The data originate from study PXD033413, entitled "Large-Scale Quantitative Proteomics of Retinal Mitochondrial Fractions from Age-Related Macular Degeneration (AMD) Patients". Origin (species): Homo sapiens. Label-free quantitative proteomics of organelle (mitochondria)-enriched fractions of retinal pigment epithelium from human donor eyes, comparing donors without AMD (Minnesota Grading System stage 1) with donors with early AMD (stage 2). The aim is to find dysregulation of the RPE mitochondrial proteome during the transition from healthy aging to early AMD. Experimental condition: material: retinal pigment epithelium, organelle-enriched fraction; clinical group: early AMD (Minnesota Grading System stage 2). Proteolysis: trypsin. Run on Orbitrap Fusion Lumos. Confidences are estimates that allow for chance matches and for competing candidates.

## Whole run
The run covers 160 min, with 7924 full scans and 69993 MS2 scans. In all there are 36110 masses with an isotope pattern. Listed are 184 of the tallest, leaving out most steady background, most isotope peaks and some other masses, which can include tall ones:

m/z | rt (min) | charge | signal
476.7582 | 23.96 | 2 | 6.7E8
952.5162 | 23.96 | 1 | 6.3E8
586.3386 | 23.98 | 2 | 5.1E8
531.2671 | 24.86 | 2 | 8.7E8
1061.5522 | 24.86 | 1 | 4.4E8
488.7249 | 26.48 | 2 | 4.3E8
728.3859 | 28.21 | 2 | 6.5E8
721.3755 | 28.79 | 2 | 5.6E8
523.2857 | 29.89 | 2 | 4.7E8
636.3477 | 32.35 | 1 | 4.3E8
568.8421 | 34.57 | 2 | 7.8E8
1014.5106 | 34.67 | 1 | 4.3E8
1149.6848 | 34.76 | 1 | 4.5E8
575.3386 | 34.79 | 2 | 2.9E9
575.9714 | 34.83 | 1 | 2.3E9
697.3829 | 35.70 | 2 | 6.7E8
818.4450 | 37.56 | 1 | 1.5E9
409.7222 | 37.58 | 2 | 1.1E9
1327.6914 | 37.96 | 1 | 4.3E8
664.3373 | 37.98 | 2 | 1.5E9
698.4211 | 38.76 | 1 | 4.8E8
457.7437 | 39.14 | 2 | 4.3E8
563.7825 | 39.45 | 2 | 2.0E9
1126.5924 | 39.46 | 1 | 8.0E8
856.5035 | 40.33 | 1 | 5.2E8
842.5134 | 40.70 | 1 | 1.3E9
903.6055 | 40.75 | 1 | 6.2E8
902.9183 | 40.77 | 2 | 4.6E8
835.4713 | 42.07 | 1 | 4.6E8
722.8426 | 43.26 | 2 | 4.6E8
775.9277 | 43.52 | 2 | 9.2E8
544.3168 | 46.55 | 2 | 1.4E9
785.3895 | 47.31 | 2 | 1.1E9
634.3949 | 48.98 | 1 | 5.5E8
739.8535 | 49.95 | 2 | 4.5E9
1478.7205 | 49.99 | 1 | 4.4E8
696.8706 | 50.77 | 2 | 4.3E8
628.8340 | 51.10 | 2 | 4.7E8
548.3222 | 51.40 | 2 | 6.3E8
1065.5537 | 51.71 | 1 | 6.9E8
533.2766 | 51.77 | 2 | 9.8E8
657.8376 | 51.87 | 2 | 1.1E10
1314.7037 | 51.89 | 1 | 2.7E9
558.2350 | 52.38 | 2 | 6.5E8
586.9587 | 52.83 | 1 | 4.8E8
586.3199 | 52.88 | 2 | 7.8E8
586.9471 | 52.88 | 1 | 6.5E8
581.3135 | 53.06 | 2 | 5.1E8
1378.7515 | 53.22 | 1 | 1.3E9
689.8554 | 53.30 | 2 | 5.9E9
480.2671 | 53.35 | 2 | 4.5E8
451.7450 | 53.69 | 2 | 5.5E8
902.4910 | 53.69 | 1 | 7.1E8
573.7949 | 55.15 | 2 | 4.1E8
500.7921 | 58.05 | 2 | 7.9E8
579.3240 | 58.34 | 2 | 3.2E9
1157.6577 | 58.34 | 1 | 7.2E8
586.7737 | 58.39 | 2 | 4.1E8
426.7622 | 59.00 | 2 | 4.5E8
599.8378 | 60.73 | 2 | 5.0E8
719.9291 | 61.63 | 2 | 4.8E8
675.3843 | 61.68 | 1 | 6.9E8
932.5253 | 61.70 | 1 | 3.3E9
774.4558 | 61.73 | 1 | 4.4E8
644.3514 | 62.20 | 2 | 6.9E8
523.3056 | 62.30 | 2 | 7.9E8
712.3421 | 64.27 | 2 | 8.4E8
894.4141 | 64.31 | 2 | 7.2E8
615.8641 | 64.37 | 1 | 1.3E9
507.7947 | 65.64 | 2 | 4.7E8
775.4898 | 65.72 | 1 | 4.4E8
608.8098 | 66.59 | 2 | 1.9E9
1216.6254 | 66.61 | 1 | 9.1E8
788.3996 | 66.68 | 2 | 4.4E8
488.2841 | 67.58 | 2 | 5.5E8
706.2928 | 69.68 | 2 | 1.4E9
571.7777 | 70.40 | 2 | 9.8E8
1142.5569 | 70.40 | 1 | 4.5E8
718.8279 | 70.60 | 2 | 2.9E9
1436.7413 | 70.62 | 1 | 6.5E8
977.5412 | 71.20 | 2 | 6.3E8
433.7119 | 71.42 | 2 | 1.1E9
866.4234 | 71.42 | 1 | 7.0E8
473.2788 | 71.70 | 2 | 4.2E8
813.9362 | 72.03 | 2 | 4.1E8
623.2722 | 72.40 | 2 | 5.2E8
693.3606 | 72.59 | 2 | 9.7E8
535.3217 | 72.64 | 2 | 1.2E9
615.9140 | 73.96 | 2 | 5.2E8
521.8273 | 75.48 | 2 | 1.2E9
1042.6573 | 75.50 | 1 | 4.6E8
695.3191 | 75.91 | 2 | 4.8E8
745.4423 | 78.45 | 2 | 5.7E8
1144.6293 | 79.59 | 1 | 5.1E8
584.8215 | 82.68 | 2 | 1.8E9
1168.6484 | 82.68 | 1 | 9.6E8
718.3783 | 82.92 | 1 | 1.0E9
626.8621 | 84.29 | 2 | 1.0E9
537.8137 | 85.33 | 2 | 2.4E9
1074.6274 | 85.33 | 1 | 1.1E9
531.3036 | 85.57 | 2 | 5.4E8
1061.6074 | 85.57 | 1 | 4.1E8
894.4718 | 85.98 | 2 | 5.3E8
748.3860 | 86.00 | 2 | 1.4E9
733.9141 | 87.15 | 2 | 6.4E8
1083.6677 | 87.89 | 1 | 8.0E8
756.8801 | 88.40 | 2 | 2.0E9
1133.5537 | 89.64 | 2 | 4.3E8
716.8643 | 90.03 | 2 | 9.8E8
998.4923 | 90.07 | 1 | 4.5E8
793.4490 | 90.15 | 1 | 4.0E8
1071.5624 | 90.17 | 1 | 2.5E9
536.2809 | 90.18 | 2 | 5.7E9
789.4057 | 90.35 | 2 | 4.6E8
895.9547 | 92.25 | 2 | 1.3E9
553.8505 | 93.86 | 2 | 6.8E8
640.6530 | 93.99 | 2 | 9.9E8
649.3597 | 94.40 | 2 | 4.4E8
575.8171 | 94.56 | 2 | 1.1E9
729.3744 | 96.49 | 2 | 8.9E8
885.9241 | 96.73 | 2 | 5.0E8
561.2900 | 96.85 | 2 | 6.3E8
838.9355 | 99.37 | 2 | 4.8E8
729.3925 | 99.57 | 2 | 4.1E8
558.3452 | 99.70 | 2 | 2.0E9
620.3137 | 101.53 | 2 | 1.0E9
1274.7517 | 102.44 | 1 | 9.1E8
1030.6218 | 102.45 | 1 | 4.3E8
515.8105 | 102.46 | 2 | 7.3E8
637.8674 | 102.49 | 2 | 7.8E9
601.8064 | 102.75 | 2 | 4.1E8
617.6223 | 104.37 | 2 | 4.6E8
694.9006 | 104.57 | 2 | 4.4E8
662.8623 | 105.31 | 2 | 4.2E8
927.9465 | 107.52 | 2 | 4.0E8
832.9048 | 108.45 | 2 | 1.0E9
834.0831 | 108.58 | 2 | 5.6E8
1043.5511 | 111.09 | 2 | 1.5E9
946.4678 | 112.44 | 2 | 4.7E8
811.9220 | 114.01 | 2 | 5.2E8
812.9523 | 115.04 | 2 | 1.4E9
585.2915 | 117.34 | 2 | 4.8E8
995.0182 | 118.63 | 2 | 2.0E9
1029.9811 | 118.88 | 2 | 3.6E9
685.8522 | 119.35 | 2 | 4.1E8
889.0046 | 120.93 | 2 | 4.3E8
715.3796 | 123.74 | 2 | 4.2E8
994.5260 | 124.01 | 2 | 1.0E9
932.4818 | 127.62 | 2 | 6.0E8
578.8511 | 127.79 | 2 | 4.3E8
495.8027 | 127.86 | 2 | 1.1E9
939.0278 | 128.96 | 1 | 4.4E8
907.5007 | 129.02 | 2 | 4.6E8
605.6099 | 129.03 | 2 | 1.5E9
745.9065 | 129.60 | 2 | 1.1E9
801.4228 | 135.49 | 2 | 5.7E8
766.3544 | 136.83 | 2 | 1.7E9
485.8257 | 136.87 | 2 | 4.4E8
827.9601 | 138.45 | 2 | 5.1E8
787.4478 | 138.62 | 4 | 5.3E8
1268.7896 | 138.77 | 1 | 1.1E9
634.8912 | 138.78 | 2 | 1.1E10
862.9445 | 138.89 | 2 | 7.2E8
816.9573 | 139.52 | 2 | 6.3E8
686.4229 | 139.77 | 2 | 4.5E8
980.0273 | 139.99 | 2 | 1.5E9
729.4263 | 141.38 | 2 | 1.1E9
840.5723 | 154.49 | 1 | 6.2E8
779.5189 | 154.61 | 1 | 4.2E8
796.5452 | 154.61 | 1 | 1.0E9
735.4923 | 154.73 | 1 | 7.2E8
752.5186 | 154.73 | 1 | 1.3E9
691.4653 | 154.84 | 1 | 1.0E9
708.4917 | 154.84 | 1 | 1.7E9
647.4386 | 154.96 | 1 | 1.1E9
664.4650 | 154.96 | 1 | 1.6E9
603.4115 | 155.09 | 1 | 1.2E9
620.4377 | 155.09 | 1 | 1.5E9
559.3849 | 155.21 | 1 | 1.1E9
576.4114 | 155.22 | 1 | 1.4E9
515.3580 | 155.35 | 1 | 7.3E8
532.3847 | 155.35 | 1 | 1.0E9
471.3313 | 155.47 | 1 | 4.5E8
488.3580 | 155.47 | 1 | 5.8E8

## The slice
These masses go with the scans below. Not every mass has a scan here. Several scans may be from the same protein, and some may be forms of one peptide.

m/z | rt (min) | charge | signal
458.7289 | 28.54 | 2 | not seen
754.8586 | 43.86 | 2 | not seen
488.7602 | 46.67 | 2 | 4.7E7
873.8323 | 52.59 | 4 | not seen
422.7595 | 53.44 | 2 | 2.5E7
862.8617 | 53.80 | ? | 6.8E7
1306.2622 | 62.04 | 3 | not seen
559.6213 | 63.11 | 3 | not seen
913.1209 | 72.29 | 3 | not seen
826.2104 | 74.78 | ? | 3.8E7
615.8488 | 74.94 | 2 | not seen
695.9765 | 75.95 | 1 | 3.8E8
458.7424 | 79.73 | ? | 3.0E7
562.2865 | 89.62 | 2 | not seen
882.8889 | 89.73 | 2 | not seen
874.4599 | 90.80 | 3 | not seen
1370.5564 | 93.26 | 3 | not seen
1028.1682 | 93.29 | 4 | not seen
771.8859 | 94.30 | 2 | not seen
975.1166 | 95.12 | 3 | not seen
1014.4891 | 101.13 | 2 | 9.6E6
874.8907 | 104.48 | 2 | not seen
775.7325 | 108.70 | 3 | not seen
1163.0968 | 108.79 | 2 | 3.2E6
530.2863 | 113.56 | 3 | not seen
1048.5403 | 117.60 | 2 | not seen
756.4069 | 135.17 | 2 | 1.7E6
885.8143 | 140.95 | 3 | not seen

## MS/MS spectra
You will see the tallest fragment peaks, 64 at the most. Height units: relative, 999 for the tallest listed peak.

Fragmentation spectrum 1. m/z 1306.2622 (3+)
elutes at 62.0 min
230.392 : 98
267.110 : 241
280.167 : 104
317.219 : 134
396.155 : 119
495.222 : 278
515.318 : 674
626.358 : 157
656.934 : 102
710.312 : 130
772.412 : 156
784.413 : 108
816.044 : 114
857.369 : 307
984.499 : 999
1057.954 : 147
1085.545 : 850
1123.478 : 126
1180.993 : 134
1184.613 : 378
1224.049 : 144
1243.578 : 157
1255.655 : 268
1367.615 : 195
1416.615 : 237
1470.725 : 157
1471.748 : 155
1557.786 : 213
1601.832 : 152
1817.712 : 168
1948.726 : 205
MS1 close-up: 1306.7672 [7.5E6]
Peak annotations:
267.11,b2
317.22,y3
396.16,b3
495.22,b4
515.32,y5
626.36,y6-NH3
710.31,b6
772.41,y7
857.37,b7
984.50,y9
1057.95,b19^2
1085.55,y10
1184.61,y11
1224.05,b23^2
1243.58,b10
1255.66,y12
1416.62,b27^2
1470.73,y14
1557.79,y15
1817.71,b16
Possible identities: {"HEEVSQFKEEGDASEDSPLSSASSQAVTPDEQPTLGK": 0.90}

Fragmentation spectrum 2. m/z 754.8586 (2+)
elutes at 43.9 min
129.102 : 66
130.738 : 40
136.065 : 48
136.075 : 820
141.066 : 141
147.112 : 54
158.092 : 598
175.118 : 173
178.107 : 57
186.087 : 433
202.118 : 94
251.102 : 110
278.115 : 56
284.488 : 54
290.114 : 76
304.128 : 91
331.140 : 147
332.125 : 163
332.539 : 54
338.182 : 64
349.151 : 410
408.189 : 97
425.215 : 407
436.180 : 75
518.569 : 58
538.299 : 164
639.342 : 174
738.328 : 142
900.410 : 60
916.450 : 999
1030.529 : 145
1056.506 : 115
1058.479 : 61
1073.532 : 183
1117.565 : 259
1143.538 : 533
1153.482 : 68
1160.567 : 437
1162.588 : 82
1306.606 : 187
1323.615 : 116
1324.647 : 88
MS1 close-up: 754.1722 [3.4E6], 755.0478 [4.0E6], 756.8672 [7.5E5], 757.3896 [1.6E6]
Peak annotations:
136.08,Y immonium
158.09,a2
175.12,y1
186.09,b2
251.10,internal YS
278.12,internal YN
331.14,b3-H2O
332.13,b3-NH3
338.18,y2
349.15,b3
408.19,y3-NH3
425.22,y3
436.18,b4
538.30,y4
639.34,y5
738.33,b6-H2O
916.45,y7
1056.51,y8-NH3
1073.53,y8
1143.54,y9-NH3
1160.57,y9
1306.61,y10-NH3
1323.62,y10
Possible identities: {"NAYSR(+0.98)YNTISYR": 0.90}

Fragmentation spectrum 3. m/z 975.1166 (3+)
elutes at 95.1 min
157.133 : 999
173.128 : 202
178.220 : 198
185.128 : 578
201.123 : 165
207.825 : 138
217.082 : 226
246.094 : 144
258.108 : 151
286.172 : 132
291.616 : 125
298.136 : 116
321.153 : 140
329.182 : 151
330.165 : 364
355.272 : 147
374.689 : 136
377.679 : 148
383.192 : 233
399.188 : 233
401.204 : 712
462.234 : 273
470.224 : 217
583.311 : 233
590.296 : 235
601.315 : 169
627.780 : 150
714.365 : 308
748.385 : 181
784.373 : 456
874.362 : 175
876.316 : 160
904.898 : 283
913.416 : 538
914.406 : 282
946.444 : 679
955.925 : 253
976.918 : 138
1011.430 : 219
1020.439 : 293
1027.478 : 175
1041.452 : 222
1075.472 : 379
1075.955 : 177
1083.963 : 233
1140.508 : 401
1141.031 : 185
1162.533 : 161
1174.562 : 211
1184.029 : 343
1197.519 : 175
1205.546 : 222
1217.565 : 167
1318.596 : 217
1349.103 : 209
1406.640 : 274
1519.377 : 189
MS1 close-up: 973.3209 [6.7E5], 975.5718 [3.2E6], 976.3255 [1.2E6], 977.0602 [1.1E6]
Peak annotations:
157.13,a2
185.13,b2
286.17,b3
329.18,internal SLQ
330.17,internal ITD
383.19,b4-H2O
401.20,b4
462.23,y3
583.31,b6-H2O
590.30,y4
601.32,b6
784.37,y6
874.36,y14-NH3^2
913.42,y7
976.92,y16^2
1041.45,y17^2
1205.55,y20^2
1217.57,y9
1318.60,y10
Possible identities: {"AITDLSLQETSADEMTFR(+0.98)EGHQWEK": 0.90}

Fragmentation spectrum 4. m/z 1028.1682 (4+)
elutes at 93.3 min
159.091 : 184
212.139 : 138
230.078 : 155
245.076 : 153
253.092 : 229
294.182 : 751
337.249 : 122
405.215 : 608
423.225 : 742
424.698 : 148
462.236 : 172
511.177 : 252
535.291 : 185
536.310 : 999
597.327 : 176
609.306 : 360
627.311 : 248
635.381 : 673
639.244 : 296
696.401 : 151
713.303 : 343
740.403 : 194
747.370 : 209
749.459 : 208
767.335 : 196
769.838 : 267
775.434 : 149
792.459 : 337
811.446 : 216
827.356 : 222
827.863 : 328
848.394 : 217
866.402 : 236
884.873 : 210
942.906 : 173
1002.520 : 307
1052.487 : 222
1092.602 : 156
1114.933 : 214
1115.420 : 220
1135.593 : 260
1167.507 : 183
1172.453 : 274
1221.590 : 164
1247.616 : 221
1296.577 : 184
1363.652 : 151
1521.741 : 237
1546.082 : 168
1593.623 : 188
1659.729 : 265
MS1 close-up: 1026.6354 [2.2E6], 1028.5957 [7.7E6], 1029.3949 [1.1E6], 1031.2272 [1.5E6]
Peak annotations:
159.09,W immonium
230.08,internal DN
245.08,internal DE
253.09,b2
294.18,y2
405.22,y3-H2O
423.23,y3
424.70,b7-H2O^2
511.18,b4
536.31,y4
635.38,y5
639.24,b5
713.30,b11^2
747.37,y12^2
767.34,b6
769.84,b12^2
775.43,y6-NH3
792.46,y6
827.36,b13^2
827.86,b13^2 iso1
848.39,b7-H2O
866.40,b7
884.87,b14^2
1052.49,b8
1114.93,b18^2
1135.59,y9
1167.51,b9
1247.62,y10-NH3
Possible identities: {"HDEEQKVWDEEIDDDDDDNC(+57.02)NNDEDEVR(+0.98)VIEFK": 0.90}

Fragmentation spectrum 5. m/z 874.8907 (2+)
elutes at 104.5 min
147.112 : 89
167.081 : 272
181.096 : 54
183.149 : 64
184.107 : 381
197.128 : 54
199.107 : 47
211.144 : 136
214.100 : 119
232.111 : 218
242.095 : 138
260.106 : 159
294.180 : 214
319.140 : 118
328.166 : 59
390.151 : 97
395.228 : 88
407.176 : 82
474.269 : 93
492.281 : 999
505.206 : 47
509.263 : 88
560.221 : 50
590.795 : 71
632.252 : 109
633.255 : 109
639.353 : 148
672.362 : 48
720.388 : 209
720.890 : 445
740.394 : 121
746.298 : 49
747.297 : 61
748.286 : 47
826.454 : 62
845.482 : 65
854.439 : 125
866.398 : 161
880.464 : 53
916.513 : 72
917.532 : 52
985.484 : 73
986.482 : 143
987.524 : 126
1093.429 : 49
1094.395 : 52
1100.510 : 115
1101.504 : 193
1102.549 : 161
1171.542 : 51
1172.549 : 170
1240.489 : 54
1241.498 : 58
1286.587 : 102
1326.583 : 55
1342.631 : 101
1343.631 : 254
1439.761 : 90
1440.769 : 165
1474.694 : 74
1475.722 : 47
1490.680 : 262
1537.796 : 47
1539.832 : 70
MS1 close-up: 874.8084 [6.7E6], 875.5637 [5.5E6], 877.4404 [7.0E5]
Peak annotations:
147.11,y1
232.11,a2
242.10,b2-H2O
260.11,b2
294.18,y2
319.14,internal FGN
390.15,b3-NH3
395.23,y3
407.18,b3
474.27,y4-H2O
492.28,y4
560.22,b5-H2O
632.25,b6-NH3
639.35,y5
740.39,y6
746.30,b7-H2O
854.44,y7
985.48,y8
1100.51,y9
1171.54,y10
1240.49,b11-NH3
1241.50,b11-NH3 iso1
Possible identities: {"QMFGNADMNTFPTFK": 0.99}

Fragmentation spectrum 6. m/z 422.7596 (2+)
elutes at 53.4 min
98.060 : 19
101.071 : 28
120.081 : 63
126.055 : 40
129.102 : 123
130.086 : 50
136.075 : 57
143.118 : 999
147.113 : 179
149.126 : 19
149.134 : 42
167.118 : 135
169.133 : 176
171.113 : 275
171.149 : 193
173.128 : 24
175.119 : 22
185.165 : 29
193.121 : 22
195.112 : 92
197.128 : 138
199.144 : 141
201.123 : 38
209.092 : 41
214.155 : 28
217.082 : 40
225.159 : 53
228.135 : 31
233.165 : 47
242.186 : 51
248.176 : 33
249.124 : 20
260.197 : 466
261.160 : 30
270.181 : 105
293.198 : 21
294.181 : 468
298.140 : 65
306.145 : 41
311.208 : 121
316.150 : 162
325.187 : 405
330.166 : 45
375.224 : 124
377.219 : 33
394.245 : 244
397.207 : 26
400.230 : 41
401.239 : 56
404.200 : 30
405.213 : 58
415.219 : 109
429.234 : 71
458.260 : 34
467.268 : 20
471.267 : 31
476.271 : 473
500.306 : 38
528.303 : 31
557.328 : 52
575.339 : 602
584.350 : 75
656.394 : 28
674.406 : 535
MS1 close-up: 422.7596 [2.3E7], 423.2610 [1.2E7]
Peak annotations:
129.10,y1-H2O
130.09,y1-NH3
143.12,a2
147.11,y1
171.11,b2
171.15,internal VV-CO
173.13,internal VT-CO
199.14,internal VV
201.12,internal VT
217.08,internal TD
242.19,a3
260.20,y2
270.18,b3
298.14,internal VTD-H2O
316.15,internal VTD
330.17,internal TDL
375.22,y3
394.25,y7^2
415.22,internal VVTD
429.23,internal VTDL
458.26,y4-H2O
476.27,y4
557.33,y5-H2O
575.34,y5
656.39,y6-H2O
674.41,y6
Possible identities: {"GLVVTDLK": 0.99}

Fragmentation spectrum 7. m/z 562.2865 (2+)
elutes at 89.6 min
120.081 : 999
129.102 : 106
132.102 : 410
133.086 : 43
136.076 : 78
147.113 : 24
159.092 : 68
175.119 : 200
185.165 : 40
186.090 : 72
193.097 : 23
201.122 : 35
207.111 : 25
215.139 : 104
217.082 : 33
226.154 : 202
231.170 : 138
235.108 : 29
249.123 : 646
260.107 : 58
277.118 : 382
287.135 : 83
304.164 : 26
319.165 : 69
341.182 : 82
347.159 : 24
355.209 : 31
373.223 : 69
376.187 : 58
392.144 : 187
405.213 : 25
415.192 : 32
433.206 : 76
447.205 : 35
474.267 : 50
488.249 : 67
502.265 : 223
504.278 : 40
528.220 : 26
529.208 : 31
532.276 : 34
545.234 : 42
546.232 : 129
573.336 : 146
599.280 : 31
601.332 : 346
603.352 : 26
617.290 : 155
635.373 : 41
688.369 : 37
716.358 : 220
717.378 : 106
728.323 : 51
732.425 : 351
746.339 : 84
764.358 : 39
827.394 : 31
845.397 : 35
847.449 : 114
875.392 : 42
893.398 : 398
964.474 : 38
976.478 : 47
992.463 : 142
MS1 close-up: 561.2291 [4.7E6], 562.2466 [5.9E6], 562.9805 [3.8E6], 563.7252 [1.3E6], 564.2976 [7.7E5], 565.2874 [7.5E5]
Peak annotations:
120.08,F immonium
132.10,y1
226.15,internal PK
231.17,y2
249.12,a2
277.12,b2
341.18,internal DPK
373.22,internal PKF
376.19,internal FEV
392.14,b3
405.21,internal KFE
447.21,b7^2
488.25,internal DPKF
502.27,internal PKFE
504.28,internal KFEV
599.28,b5-H2O
601.33,internal PKFEV
617.29,b5
635.37,y5
732.43,y6
746.34,b6-H2O
764.36,b6
847.45,y7
875.39,b7-H2O
893.40,b7
964.47,a8
992.46,b8
Possible identities: {"FEDPKFEVI": 0.99}

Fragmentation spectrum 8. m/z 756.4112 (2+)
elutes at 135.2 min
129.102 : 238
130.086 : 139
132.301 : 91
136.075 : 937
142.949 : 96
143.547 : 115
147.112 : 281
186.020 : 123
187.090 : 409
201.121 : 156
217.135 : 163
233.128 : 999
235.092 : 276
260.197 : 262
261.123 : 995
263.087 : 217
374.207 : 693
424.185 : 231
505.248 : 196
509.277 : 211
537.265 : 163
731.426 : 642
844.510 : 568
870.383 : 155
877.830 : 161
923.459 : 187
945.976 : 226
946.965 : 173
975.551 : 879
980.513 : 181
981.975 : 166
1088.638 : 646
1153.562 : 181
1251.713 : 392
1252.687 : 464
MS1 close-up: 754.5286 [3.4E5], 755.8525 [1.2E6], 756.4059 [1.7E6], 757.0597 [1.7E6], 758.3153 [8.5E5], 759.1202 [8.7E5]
Peak annotations:
129.10,y1-H2O
130.09,y1-NH3
136.08,Y immonium
147.11,y1
201.12,internal SL
233.13,a2
260.20,y2
261.12,b2
374.21,internal PYL
424.19,b3
505.25,internal PYLM
509.28,a4
537.27,b4
731.43,y7
844.51,y8
975.55,y9
1088.64,y10
1153.56,b10
1251.71,y11
Possible identities: {"YPYLMLGDSLVLK": 0.99}

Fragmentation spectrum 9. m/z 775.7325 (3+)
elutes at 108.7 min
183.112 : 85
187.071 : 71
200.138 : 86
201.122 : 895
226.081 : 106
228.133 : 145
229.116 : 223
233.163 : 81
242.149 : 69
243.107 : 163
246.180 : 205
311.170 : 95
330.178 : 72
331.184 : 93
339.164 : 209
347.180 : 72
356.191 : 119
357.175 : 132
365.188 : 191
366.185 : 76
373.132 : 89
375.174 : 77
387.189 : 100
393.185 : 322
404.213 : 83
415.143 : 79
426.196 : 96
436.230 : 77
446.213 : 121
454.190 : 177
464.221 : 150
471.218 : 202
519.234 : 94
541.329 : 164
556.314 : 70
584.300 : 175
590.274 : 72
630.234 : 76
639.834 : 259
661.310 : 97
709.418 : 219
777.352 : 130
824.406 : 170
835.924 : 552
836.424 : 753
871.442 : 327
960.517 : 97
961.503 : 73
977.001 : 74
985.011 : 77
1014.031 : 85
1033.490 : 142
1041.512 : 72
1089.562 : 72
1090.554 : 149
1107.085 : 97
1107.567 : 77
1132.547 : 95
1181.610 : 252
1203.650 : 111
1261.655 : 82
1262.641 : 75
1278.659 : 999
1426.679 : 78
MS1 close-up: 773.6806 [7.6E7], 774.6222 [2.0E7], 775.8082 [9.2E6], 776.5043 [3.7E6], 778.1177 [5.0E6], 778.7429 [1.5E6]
Peak annotations:
200.14,internal NL-CO
201.12,a2
228.13,internal NL
229.12,b2
242.15,internal LQ
243.11,internal QN
246.18,y2
339.16,b3-H2O
356.19,internal LQN
357.18,b3
393.19,internal PGTH
454.19,b4-NH3
471.22,b4
584.30,b5
639.83,y11^2
824.41,y7
835.92,y15^2
836.42,y15^2 iso1
871.44,y16^2
985.01,y18^2
1181.61,y10
1278.66,y11
Possible identities: {"DLQNLAPGTHPPFITFNSEVK": 0.90}

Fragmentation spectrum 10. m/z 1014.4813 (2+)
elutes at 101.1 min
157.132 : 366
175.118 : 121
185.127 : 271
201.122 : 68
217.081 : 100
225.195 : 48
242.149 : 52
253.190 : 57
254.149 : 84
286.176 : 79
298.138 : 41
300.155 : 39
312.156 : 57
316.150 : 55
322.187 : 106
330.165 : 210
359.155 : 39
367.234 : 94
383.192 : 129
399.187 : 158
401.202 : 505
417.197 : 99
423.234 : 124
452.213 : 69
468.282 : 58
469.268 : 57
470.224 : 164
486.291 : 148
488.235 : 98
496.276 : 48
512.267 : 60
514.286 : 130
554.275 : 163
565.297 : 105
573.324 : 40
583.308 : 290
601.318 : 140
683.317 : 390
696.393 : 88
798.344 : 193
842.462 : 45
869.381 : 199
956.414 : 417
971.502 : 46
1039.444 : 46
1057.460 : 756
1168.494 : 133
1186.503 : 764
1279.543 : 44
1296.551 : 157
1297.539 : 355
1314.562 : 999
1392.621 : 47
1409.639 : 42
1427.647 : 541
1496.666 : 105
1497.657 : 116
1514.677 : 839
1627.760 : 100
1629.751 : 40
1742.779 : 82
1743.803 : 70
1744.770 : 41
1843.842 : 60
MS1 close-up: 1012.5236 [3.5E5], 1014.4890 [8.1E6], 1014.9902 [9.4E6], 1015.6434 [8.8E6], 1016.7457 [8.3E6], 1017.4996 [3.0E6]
Compared with scan 3, this peptide measures about 895.38 Da lighter. The peaks in common include that scan's b2, b3, b4 and b6. Moved by the same mass: that scan's y9 to 322.19 (y2 here).
Peak annotations:
157.13,a2
175.12,y1
185.13,b2
201.12,internal LS
217.08,internal TD
242.15,internal LQ
286.18,b3
298.14,internal DLS-H2O
312.16,internal ITD-H2O
316.15,internal DLS
322.19,y2
330.17,internal ITD
359.16,internal QET
383.19,b4-H2O
401.20,b4
417.20,internal TDLS
423.23,y3
486.29,a5
496.28,b5-H2O
514.29,b5
554.28,y4
573.32,a6
583.31,b6-H2O
601.32,b6
683.32,y5
696.39,b7-H2O
798.34,y6
842.46,b8
869.38,y7
956.41,y8
971.50,b9
1039.44,y9-H2O
1057.46,y9
1168.49,y10-H2O
1186.50,y10
1296.55,y11-H2O
1297.54,y11-NH3
1314.56,y11
1409.64,y12-H2O
1427.65,y12
1496.67,y13-H2O
1497.66,y13-NH3
1514.68,y13
1627.76,y14
1742.78,y15
1843.84,y16
Possible identities: {"AITDLSLQETSADEMTFR": 0.99}

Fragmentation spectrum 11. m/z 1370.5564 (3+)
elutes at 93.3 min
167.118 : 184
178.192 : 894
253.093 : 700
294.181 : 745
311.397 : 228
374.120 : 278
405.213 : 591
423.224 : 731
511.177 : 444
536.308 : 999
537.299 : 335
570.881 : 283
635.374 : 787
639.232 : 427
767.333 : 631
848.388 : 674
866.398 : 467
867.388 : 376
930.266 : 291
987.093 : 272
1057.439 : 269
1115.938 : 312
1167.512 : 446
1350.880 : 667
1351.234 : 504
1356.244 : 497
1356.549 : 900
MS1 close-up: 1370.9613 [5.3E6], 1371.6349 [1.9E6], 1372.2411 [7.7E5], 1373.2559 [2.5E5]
Peak annotations:
253.09,b2
294.18,y2
374.12,internal DEE
405.21,y3-H2O
423.22,y3
511.18,b4
536.31,y4
635.37,y5
639.23,b5
767.33,b6
848.39,b7-H2O
866.40,b7
1167.51,b9
Possible identities: {"HDEEQKVWDEEIDDDDDDN(+0.98)C(+57.02)NNDEDEVRVIEFK": 0.30, "HDEEQKVWDEEIDDDDDDNC(+57.02)NN(+0.98)DEDEVRVIEFK": 0.25, "HDEEQKVWDEEIDDDDDDNC(+57.02)N(+0.98)NDEDEVRVIEFK": 0.25, "HDEEQKVWDEEIDDDDDDNC(+57.02)NNDEDEVRVIEFK as its M+1 isotope": 0.05}

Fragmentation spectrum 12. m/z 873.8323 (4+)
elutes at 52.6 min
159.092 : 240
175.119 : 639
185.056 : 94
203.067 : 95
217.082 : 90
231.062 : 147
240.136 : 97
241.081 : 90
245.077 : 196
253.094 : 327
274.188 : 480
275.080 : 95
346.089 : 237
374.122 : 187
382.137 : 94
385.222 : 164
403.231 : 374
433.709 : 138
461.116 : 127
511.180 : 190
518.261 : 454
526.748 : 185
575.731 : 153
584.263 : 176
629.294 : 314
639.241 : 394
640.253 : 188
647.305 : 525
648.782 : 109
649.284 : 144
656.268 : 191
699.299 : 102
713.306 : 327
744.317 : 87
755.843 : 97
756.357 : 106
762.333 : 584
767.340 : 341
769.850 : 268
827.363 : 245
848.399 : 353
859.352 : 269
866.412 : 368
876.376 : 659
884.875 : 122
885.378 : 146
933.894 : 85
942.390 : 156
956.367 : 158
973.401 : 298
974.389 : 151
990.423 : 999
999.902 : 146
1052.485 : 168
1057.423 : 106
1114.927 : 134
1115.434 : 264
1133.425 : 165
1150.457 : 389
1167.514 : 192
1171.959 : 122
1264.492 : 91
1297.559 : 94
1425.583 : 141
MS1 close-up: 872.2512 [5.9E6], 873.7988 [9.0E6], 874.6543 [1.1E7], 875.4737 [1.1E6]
Compared with scan 4, the neutral mass is about 617.34 Da lighter. Shared peaks include scan 4's b7, b8, b9, b11^2, b12^2, b13^2, b14^2 and b18^2. Moved by the same mass: that scan's y6 to 175.12 (y1 here), y9 to 518.26 (y4 here).
Peak annotations:
159.09,W immonium
175.12,y1
203.07,internal DD-CO
217.08,internal DE-CO
231.06,internal DD
245.08,internal DE
253.09,b2
274.19,y2
346.09,internal DDD
374.12,internal DEE
382.14,b3
385.22,y3-H2O
403.23,y3
433.71,b7^2
461.12,internal DDDD
511.18,b4
518.26,y4
526.75,b8^2
575.73,y9^2
584.26,b9^2
629.29,y5-H2O
639.24,b5
647.31,y5
648.78,b10^2
649.28,b10^2 iso1
713.31,b11^2
744.32,y6-H2O
762.33,y6
767.34,b6
769.85,b12^2
827.36,b13^2
848.40,b7-H2O
859.35,y7-NH3
866.41,b7
876.38,y7
884.88,b14^2
885.38,b14^2 iso1
942.39,b15^2
973.40,y8-NH3
990.42,y8
999.90,b16^2
1052.49,b8
1057.42,b17^2
1114.93,b18^2
1115.43,b18^2 iso1
1133.43,y9-NH3
1150.46,y9
1167.51,b9
1171.96,b19^2
1264.49,y10
1425.58,b11
Possible identities: {"HDEEQKVWDEEIDDDDDDNC(+57.02)NNDEDEVR": 0.99}

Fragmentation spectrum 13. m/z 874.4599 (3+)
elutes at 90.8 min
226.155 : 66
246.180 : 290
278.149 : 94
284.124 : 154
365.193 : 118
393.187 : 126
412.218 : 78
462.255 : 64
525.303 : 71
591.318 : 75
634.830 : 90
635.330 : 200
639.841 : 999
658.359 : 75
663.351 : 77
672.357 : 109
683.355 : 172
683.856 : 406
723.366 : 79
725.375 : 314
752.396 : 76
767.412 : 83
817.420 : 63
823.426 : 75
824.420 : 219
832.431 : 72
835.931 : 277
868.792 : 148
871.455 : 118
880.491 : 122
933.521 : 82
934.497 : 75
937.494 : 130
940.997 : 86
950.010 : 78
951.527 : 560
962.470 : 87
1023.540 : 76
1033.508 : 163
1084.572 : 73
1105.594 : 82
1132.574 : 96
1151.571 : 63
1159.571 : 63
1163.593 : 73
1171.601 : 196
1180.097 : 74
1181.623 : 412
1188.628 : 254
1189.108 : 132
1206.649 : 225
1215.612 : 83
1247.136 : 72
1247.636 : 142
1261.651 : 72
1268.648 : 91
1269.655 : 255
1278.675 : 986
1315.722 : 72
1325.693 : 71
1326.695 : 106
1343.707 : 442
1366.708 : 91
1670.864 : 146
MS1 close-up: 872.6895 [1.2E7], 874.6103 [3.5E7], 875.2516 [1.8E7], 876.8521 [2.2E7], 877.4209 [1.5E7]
Relative to scan 9, this peptide measures about 296.18 Da heavier. Recurring here: that scan's y2, y7, y10, y11, y11^2, y15^2 and y16^2. Moved by the same mass: that scan's b2 to 525.30 (b5 here), b4 to 767.41 (b7 here), b5 to 880.49 (b8 here).
Peak annotations:
226.16,b2
246.18,y2
284.12,internal PAD
393.19,internal PGTH
412.22,b4
462.26,y4
525.30,b5
591.32,y10^2
639.84,y11^2
663.35,b13-H2O^2
672.36,b13^2
723.37,y6
767.41,b7
824.42,y7
835.93,y15^2
868.79,prec-NH3^3
871.46,y16^2
880.49,b8
933.52,b9-H2O
934.50,b9-NH3
937.49,y8
941.00,b18-H2O^2
950.01,b18^2
951.53,b9
1023.54,b19^2
1084.57,y9
1105.59,b11
1163.59,y10-H2O
1180.10,b22-NH3^2
1181.62,y10
1188.63,b12-H2O
1206.65,b12
1247.14,y23^2
1247.64,y23^2 iso1
1261.65,y11-NH3
1278.68,y11
1325.69,b13-H2O
1326.70,b13-NH3
1343.71,b13
1670.86,y15
Possible identities: {"KPADLQNLAPGTHPPFITFNSEVK": 0.99}

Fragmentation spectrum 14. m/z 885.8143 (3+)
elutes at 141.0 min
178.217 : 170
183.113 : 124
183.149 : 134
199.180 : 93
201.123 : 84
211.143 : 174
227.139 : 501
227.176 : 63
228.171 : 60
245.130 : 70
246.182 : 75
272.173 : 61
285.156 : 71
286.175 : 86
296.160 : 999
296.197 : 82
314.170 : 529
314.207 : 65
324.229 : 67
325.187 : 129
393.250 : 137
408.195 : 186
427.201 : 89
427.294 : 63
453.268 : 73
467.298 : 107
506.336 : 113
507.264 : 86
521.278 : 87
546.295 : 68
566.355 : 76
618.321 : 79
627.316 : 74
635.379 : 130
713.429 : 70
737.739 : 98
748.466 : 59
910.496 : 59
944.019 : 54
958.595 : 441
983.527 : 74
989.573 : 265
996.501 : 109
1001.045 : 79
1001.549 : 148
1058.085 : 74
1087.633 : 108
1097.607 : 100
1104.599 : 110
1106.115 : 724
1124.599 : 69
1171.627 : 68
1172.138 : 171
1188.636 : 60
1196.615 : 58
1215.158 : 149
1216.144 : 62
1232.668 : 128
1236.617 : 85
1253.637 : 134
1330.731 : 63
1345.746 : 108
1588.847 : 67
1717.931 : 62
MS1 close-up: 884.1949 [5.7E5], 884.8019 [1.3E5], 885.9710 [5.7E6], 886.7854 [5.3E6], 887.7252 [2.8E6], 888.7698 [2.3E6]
Peak annotations:
183.11,internal LS-H2O
183.15,internal PL-CO
199.18,internal LI-CO
201.12,internal LS
211.14,internal PL
227.14,b2
227.18,internal LI
228.17,y2-H2O
246.18,y2
285.16,internal LNG
286.18,a3
296.16,b3-H2O
314.17,b3
324.23,internal PLI
325.19,internal PLN
393.25,y3
427.20,b4-H2O
453.27,internal EPLI
506.34,y4
566.36,internal PLIEL
635.38,y5
748.47,y6
944.02,y16^2
958.60,y8
1001.05,y17^2
1001.55,y17^2 iso1
1087.63,y9
1097.61,y19-NH3^2
1106.12,y19^2
1171.63,y20^2
1172.14,y20^2 iso1
1196.62,b11
1215.16,y21^2
1588.85,y13
Possible identities: {"(+42.01)-ALSMPLNGLKEEDKEPLIELFVK": 0.99}

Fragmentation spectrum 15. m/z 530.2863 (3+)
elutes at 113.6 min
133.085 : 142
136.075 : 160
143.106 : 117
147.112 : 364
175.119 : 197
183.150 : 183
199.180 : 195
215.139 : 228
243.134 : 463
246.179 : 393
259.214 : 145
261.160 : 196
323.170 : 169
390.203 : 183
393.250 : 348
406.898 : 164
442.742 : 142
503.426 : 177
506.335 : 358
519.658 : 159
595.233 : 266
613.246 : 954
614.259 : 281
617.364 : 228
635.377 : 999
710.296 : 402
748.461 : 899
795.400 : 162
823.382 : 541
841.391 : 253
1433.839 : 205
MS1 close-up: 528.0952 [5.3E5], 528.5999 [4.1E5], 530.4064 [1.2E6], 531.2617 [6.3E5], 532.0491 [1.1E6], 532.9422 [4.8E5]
Relative to scan 14, the neutral mass is about 1066.58 Da lighter. Recurring here: that scan's y2, y3, y4, y5 and y6.
Peak annotations:
147.11,y1
215.14,internal IE-CO
243.13,internal IE
246.18,y2
261.16,internal LF
390.20,internal ELF
393.25,y3
506.34,y4
613.25,b5-H2O
617.36,y5-H2O
635.38,y5
710.30,b6-H2O
748.46,y6
823.38,b7-H2O
841.39,b7
Possible identities: {"EEDKEPLIELFVK": 0.99}

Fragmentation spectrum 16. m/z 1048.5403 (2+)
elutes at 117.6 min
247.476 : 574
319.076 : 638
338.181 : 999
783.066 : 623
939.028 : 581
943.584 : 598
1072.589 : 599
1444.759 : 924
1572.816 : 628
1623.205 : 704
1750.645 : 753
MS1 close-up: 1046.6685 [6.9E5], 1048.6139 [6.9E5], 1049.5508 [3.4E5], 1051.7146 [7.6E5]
Peak annotations:
338.18,b3
1072.59,y10
1444.76,y14
1572.82,y15
Possible identities: {"LSHWQSEGVEASILAELAR": 0.60}

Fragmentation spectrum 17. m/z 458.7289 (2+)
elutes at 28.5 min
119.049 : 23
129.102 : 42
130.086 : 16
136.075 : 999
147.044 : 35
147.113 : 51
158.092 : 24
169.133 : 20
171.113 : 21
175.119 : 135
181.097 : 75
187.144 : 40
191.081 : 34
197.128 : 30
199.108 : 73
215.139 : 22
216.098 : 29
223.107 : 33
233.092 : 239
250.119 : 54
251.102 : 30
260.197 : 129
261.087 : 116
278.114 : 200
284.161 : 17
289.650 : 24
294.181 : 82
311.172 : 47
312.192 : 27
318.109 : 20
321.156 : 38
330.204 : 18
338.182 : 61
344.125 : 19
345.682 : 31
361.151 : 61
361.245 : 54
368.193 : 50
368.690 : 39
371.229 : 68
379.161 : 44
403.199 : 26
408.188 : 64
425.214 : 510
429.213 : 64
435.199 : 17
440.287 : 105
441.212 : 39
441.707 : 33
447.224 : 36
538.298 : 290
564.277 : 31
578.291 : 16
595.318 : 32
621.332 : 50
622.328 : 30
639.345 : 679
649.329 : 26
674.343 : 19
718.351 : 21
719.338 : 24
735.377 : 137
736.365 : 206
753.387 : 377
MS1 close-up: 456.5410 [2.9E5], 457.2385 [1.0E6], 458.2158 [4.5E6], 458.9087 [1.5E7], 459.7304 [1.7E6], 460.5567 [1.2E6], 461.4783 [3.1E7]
Compared with scan 2, the neutral mass is about 592.26 Da lighter. The peaks in common include that scan's y1, y2, y3, y4 and y5.
Peak annotations:
136.08,Y immonium
158.09,y1-NH3
175.12,y1
187.14,internal TI-CO
197.13,internal TI-H2O
215.14,internal TI
216.10,internal NT
223.11,internal SY-CO
233.09,internal SY-H2O
250.12,a2
251.10,internal SY
261.09,b2-NH3
278.11,b2
311.17,y5-H2O^2
321.16,y2-NH3
338.18,y2
361.15,b3-H2O
368.19,y6-H2O^2
379.16,b3
408.19,y3-NH3
425.21,y3
538.30,y4
621.33,y5-H2O
639.35,y5
735.38,y6-H2O
736.37,y6-NH3
753.39,y6
Possible identities: {"YNTISYR": 0.99}

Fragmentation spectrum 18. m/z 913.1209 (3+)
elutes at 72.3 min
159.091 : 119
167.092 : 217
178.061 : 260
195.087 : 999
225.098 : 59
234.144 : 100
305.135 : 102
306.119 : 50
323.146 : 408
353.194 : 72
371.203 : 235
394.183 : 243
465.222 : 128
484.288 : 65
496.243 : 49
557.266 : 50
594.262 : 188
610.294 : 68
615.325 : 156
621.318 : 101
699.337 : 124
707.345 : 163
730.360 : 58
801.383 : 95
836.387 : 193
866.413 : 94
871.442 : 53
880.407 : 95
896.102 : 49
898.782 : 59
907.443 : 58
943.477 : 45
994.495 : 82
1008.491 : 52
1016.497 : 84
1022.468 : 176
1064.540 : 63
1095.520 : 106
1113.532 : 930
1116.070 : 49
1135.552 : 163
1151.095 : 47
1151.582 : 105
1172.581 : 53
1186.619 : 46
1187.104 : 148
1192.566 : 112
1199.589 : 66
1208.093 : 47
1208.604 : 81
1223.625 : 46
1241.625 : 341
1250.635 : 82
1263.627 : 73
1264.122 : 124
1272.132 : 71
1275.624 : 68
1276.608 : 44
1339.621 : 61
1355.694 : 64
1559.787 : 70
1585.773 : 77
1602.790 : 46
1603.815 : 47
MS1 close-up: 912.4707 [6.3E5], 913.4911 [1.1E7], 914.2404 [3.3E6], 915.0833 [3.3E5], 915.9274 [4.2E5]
Peak annotations:
159.09,W immonium
167.09,a2
195.09,b2
225.10,internal HS
234.14,y2
305.14,b3-H2O
306.12,b3-NH3
323.15,b3
353.19,y3-H2O
371.20,y3
394.18,b4
465.22,b5
484.29,y4
557.27,y10^2
594.26,b6
615.33,y5
621.32,y11^2
707.35,b7
730.36,y6
801.38,y7
836.39,b8
907.44,prec-NH3^3
1016.50,y9
1022.47,b9
1095.52,y10-H2O
1113.53,y10
1135.55,b10
1172.58,y20^2
1192.57,b11
1199.59,y21-NH3^2
1208.09,y21^2
1208.60,y21^2 iso1
1223.63,y11-H2O
1241.63,y11
1263.63,y22-NH3^2
1264.12,y22-NH3^2 iso1
1272.13,y22^2
1339.62,b12
1585.77,y14-NH3
1602.79,y14
Possible identities: {"GHQAAEIEWLGFR(+0.98)KPSQADMLHSK": 0.90}

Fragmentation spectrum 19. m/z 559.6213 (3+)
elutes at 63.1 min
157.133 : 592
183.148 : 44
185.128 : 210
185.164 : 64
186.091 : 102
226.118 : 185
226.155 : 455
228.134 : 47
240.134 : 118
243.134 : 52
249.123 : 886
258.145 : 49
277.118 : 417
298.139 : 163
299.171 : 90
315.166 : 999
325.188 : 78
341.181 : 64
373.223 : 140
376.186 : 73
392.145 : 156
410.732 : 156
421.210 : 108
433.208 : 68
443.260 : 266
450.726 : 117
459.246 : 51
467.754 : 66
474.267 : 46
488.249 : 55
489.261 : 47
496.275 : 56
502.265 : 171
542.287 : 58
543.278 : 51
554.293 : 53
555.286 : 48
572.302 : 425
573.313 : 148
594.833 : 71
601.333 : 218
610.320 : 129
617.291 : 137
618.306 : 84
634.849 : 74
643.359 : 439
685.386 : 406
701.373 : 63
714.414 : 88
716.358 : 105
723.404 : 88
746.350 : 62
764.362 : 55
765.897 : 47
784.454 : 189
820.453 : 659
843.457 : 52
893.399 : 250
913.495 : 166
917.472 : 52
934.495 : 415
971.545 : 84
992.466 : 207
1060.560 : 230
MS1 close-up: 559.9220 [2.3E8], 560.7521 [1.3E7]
Relative to scan 7, the neutral mass is about 553.28 Da heavier. Shared peaks include scan 7's b2, b3, b5, b6, b7 and b8. Moved by the same mass: scan 7's y1 to 685.39 (y6 here), y2 to 784.45 (y7 here).
Peak annotations:
226.12,internal PQ
226.16,internal PK
240.13,internal EK-H2O
243.13,internal IE
249.12,a2
258.15,internal EK
277.12,b2
298.14,y3-NH3
315.17,y3
341.18,internal DPK
373.22,internal PKF
376.19,internal FEV
392.15,b3
443.26,y4
488.25,internal DPKF
502.27,internal PKFE
554.29,y5-H2O
572.30,y5
594.83,y10^2
601.33,internal PKFEV
617.29,b5
634.85,y11-NH3^2
643.36,y11^2
685.39,y6
714.41,internal PKFEVI
746.35,b6-H2O
764.36,b6
784.45,y7
893.40,b7
913.50,y8
992.47,b8
1060.56,y9
Possible identities: {"FEDPKFEVIEKPQA": 0.99}

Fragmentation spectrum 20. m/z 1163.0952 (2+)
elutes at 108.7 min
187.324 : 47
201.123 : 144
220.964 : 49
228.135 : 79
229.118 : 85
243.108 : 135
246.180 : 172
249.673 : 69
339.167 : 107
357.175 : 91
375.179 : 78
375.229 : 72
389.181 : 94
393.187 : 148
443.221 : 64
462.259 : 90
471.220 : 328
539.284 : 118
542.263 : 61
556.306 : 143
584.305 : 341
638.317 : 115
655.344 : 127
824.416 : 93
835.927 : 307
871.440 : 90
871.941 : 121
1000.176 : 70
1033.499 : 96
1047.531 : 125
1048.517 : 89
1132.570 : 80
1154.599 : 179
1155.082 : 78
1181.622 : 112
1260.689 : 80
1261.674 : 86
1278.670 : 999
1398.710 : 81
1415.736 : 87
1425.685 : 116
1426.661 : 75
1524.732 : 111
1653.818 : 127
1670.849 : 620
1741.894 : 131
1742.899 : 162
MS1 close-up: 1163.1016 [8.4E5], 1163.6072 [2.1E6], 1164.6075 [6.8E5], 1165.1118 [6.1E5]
The same neutral mass as scan 9, at another charge and at about the same time. Recurring here: that scan's b4, b5, y2, y7, y10, y11, y15^2 and y16^2.
Peak annotations:
201.12,a2
228.14,internal NL
229.12,b2
243.11,internal QN
246.18,y2
339.17,b3-H2O
357.18,b3
375.23,y3
393.19,internal PGTH
462.26,y4
471.22,b4
556.31,a5
584.31,b5
638.32,b6-NH3
655.34,b6
824.42,y7
835.93,y15^2
871.44,y16^2
871.94,y16^2 iso1
1047.53,b10
1154.60,prec-NH3^2
1181.62,y10
1278.67,y11
1398.71,y12-NH3
1415.74,y12
1653.82,y15-NH3
1670.85,y15
1741.89,y16
1742.90,y16 iso1
Possible identities: {"DLQNLAPGTHPPFITFNSEVK": 0.99}

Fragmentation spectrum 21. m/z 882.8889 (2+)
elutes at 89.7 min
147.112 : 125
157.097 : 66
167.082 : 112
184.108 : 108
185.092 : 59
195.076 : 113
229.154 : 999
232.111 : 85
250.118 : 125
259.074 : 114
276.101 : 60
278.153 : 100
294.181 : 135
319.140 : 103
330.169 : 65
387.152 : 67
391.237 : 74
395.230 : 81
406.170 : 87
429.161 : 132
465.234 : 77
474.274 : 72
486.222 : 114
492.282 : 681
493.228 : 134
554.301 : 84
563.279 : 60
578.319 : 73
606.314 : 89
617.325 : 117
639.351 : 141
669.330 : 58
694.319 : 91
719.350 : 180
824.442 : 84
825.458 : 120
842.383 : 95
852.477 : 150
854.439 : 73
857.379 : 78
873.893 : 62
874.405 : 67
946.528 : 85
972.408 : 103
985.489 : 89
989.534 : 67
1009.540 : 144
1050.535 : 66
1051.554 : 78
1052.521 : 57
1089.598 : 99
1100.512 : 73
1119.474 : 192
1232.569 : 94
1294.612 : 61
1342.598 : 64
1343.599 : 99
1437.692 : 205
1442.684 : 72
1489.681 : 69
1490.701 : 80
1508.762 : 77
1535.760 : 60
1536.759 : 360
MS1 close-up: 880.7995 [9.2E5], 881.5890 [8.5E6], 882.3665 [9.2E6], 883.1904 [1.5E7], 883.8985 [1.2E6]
Relative to scan 5, this peptide measures about 16.00 Da heavier. The peaks in common include that scan's y1, y2, y3, y4, y5, y7, y8 and y9. Moved by the same mass: that scan's b2 to 276.10.
Peak annotations:
147.11,y1
259.07,b2-NH3
276.10,b2
294.18,y2
319.14,internal FGN
395.23,y3
474.27,y4-H2O
492.28,y4
639.35,y5
854.44,y7
873.89,prec-H2O^2
985.49,y8
1100.51,y9
1342.60,y12
1343.60,y12 iso1
1489.68,y13
Possible identities: {"QM(+15.99)FGNADMNTFPTFK": 0.99}

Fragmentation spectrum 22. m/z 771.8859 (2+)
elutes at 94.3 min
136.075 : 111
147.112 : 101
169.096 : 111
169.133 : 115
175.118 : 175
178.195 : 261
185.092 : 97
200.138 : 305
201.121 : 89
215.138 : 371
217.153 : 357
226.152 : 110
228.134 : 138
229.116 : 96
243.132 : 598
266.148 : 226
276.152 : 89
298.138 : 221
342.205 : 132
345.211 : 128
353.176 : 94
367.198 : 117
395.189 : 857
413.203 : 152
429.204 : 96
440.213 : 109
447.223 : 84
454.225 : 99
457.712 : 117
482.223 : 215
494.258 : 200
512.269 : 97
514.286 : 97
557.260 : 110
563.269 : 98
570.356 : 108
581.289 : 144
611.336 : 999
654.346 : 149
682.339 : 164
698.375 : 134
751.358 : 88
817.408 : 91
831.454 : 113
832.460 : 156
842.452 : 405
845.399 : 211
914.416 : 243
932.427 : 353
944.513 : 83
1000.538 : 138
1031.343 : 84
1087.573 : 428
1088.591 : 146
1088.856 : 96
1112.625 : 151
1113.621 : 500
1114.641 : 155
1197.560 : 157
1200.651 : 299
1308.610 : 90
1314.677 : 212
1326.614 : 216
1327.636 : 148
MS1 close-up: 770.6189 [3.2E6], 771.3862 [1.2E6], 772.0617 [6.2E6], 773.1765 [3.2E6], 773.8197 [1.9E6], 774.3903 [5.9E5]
Peak annotations:
136.08,Y immonium
215.14,a2
217.15,y2
243.13,b2
266.15,internal PPA
298.14,internal PAE
395.19,internal PPAE
429.20,b4
447.22,internal PVYS
494.26,internal PPAEV
514.29,y5
611.34,y6
654.35,a7
682.34,b7
698.38,y7
817.41,a8
845.40,b8
914.42,b9-H2O
932.43,b9
1197.56,b12
1308.61,b13-H2O
1326.61,b13
Possible identities: {"LEEGGPVYSPPAEVV": 0.99}

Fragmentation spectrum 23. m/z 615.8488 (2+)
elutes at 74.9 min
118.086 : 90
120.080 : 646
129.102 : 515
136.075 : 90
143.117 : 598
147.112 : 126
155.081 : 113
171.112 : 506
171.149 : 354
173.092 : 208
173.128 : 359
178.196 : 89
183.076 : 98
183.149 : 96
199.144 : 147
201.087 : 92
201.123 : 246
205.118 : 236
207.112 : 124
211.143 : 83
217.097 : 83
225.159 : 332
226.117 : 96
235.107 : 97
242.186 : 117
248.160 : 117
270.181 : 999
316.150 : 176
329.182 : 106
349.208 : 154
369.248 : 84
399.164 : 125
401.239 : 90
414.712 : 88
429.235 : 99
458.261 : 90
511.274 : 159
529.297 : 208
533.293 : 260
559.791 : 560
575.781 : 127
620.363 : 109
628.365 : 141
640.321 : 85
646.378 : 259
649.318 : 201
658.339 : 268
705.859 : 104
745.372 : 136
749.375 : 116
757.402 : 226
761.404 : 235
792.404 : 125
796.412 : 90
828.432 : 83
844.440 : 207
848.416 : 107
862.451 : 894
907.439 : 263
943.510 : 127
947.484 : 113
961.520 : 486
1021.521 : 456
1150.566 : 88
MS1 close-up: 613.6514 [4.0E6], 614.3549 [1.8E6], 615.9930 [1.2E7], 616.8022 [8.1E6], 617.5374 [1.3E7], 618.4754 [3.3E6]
Compared with scan 6, the neutral mass is about 386.18 Da heavier. Recurring here: scan 6's b2 and b3. Shifted by that mass: that scan's y1 to 533.29 (y5 here), y2 to 646.38 (y6 here), y3 to 761.40 (y7 here), y4 to 862.45 (y8 here), y5 to 961.52 (y9 here).
Peak annotations:
118.09,y1
143.12,a2
171.11,b2
205.12,y2
242.19,a3
270.18,b3
316.15,y3-H2O
329.18,internal KAE
369.25,b4
429.24,internal VTDL
458.26,internal TDLK
533.29,y5
628.37,y6-H2O
646.38,y6
761.40,y7
844.44,y8-H2O
862.45,y8
943.51,y9-H2O
961.52,y9
Possible identities: {"GLVVTDLKAESV": 0.99}

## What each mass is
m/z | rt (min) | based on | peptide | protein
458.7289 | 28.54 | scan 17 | YNTISYR | ERMN
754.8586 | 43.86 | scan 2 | NAYSR(+0.98)YNTISYR | ERMN
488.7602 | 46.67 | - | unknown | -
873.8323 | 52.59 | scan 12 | HDEEQKVWDEEIDDDDDDNC(+57.02)NNDEDEVR | ERMN
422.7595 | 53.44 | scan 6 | GLVVTDLK | CHID1
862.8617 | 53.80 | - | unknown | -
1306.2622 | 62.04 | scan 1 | HEEVSQFKEEGDASEDSPLSSASSQAVTPDEQPTLGK | ERMN
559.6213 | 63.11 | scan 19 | FEDPKFEVIEKPQA | ATP5PF
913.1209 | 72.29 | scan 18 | GHQAAEIEWLGFR(+0.98)KPSQADMLHSK | ERMN
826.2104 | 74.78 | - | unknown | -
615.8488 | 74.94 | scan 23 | GLVVTDLKAESV | CHID1
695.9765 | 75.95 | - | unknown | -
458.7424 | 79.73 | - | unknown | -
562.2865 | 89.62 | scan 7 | FEDPKFEVI | ATP5PF
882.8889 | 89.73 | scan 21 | QM(+15.99)FGNADMNTFPTFK | ATP5PF
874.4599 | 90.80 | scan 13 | KPADLQNLAPGTHPPFITFNSEVK | CLIC4
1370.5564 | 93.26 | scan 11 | HDEEQKVWDEEIDDDDDDN(+0.98)C(+57.02)NNDEDEVRVIEFK (uncertain) | ERMN
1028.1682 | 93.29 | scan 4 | HDEEQKVWDEEIDDDDDDNC(+57.02)NNDEDEVR(+0.98)VIEFK | ERMN
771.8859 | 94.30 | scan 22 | LEEGGPVYSPPAEVV | LETM1
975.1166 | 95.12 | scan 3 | AITDLSLQETSADEMTFR(+0.98)EGHQWEK | ERMN
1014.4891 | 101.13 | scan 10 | AITDLSLQETSADEMTFR | ERMN
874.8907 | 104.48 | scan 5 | QMFGNADMNTFPTFK | ATP5PF
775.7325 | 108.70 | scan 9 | DLQNLAPGTHPPFITFNSEVK | CLIC4
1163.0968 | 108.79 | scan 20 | DLQNLAPGTHPPFITFNSEVK | CLIC4
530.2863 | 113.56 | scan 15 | EEDKEPLIELFVK | CLIC4
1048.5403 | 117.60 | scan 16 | LSHWQSEGVEASILAELAR (uncertain) | PIGQ (or a close relative), if the peptide is right
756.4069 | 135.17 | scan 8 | YPYLMLGDSLVLK | POGLUT3
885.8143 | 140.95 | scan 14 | (+42.01)-ALSMPLNGLKEEDKEPLIELFVK | CLIC4

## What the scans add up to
- Scans 1, 2, 3, 4, 10, 11, 12, 17 and 18: 8 peptides of Ermin (ERMN, Q8TAM6). These scans cover residues 93-117, 151-207, 210-246 and 253-264 of its 284 residues.
- Scans 5, 7, 19 and 21: 3 peptides of ATP synthase peripheral stalk subunit F6, mitochondrial (ATP5PF, P18859). These scans cover residues 80-108 of its 108 residues.
- Scans 6 and 23: 2 peptides of Chitinase domain-containing protein 1 (CHID1, Q9BWS9). These scans cover residues 49-60 of its 393 residues.
- Scans 9, 13, 14, 15 and 20: 4 peptides of Chloride intracellular channel protein 4 (CLIC4, Q9Y696). These scans cover residues 2-24 and 62-85 of its 253 residues.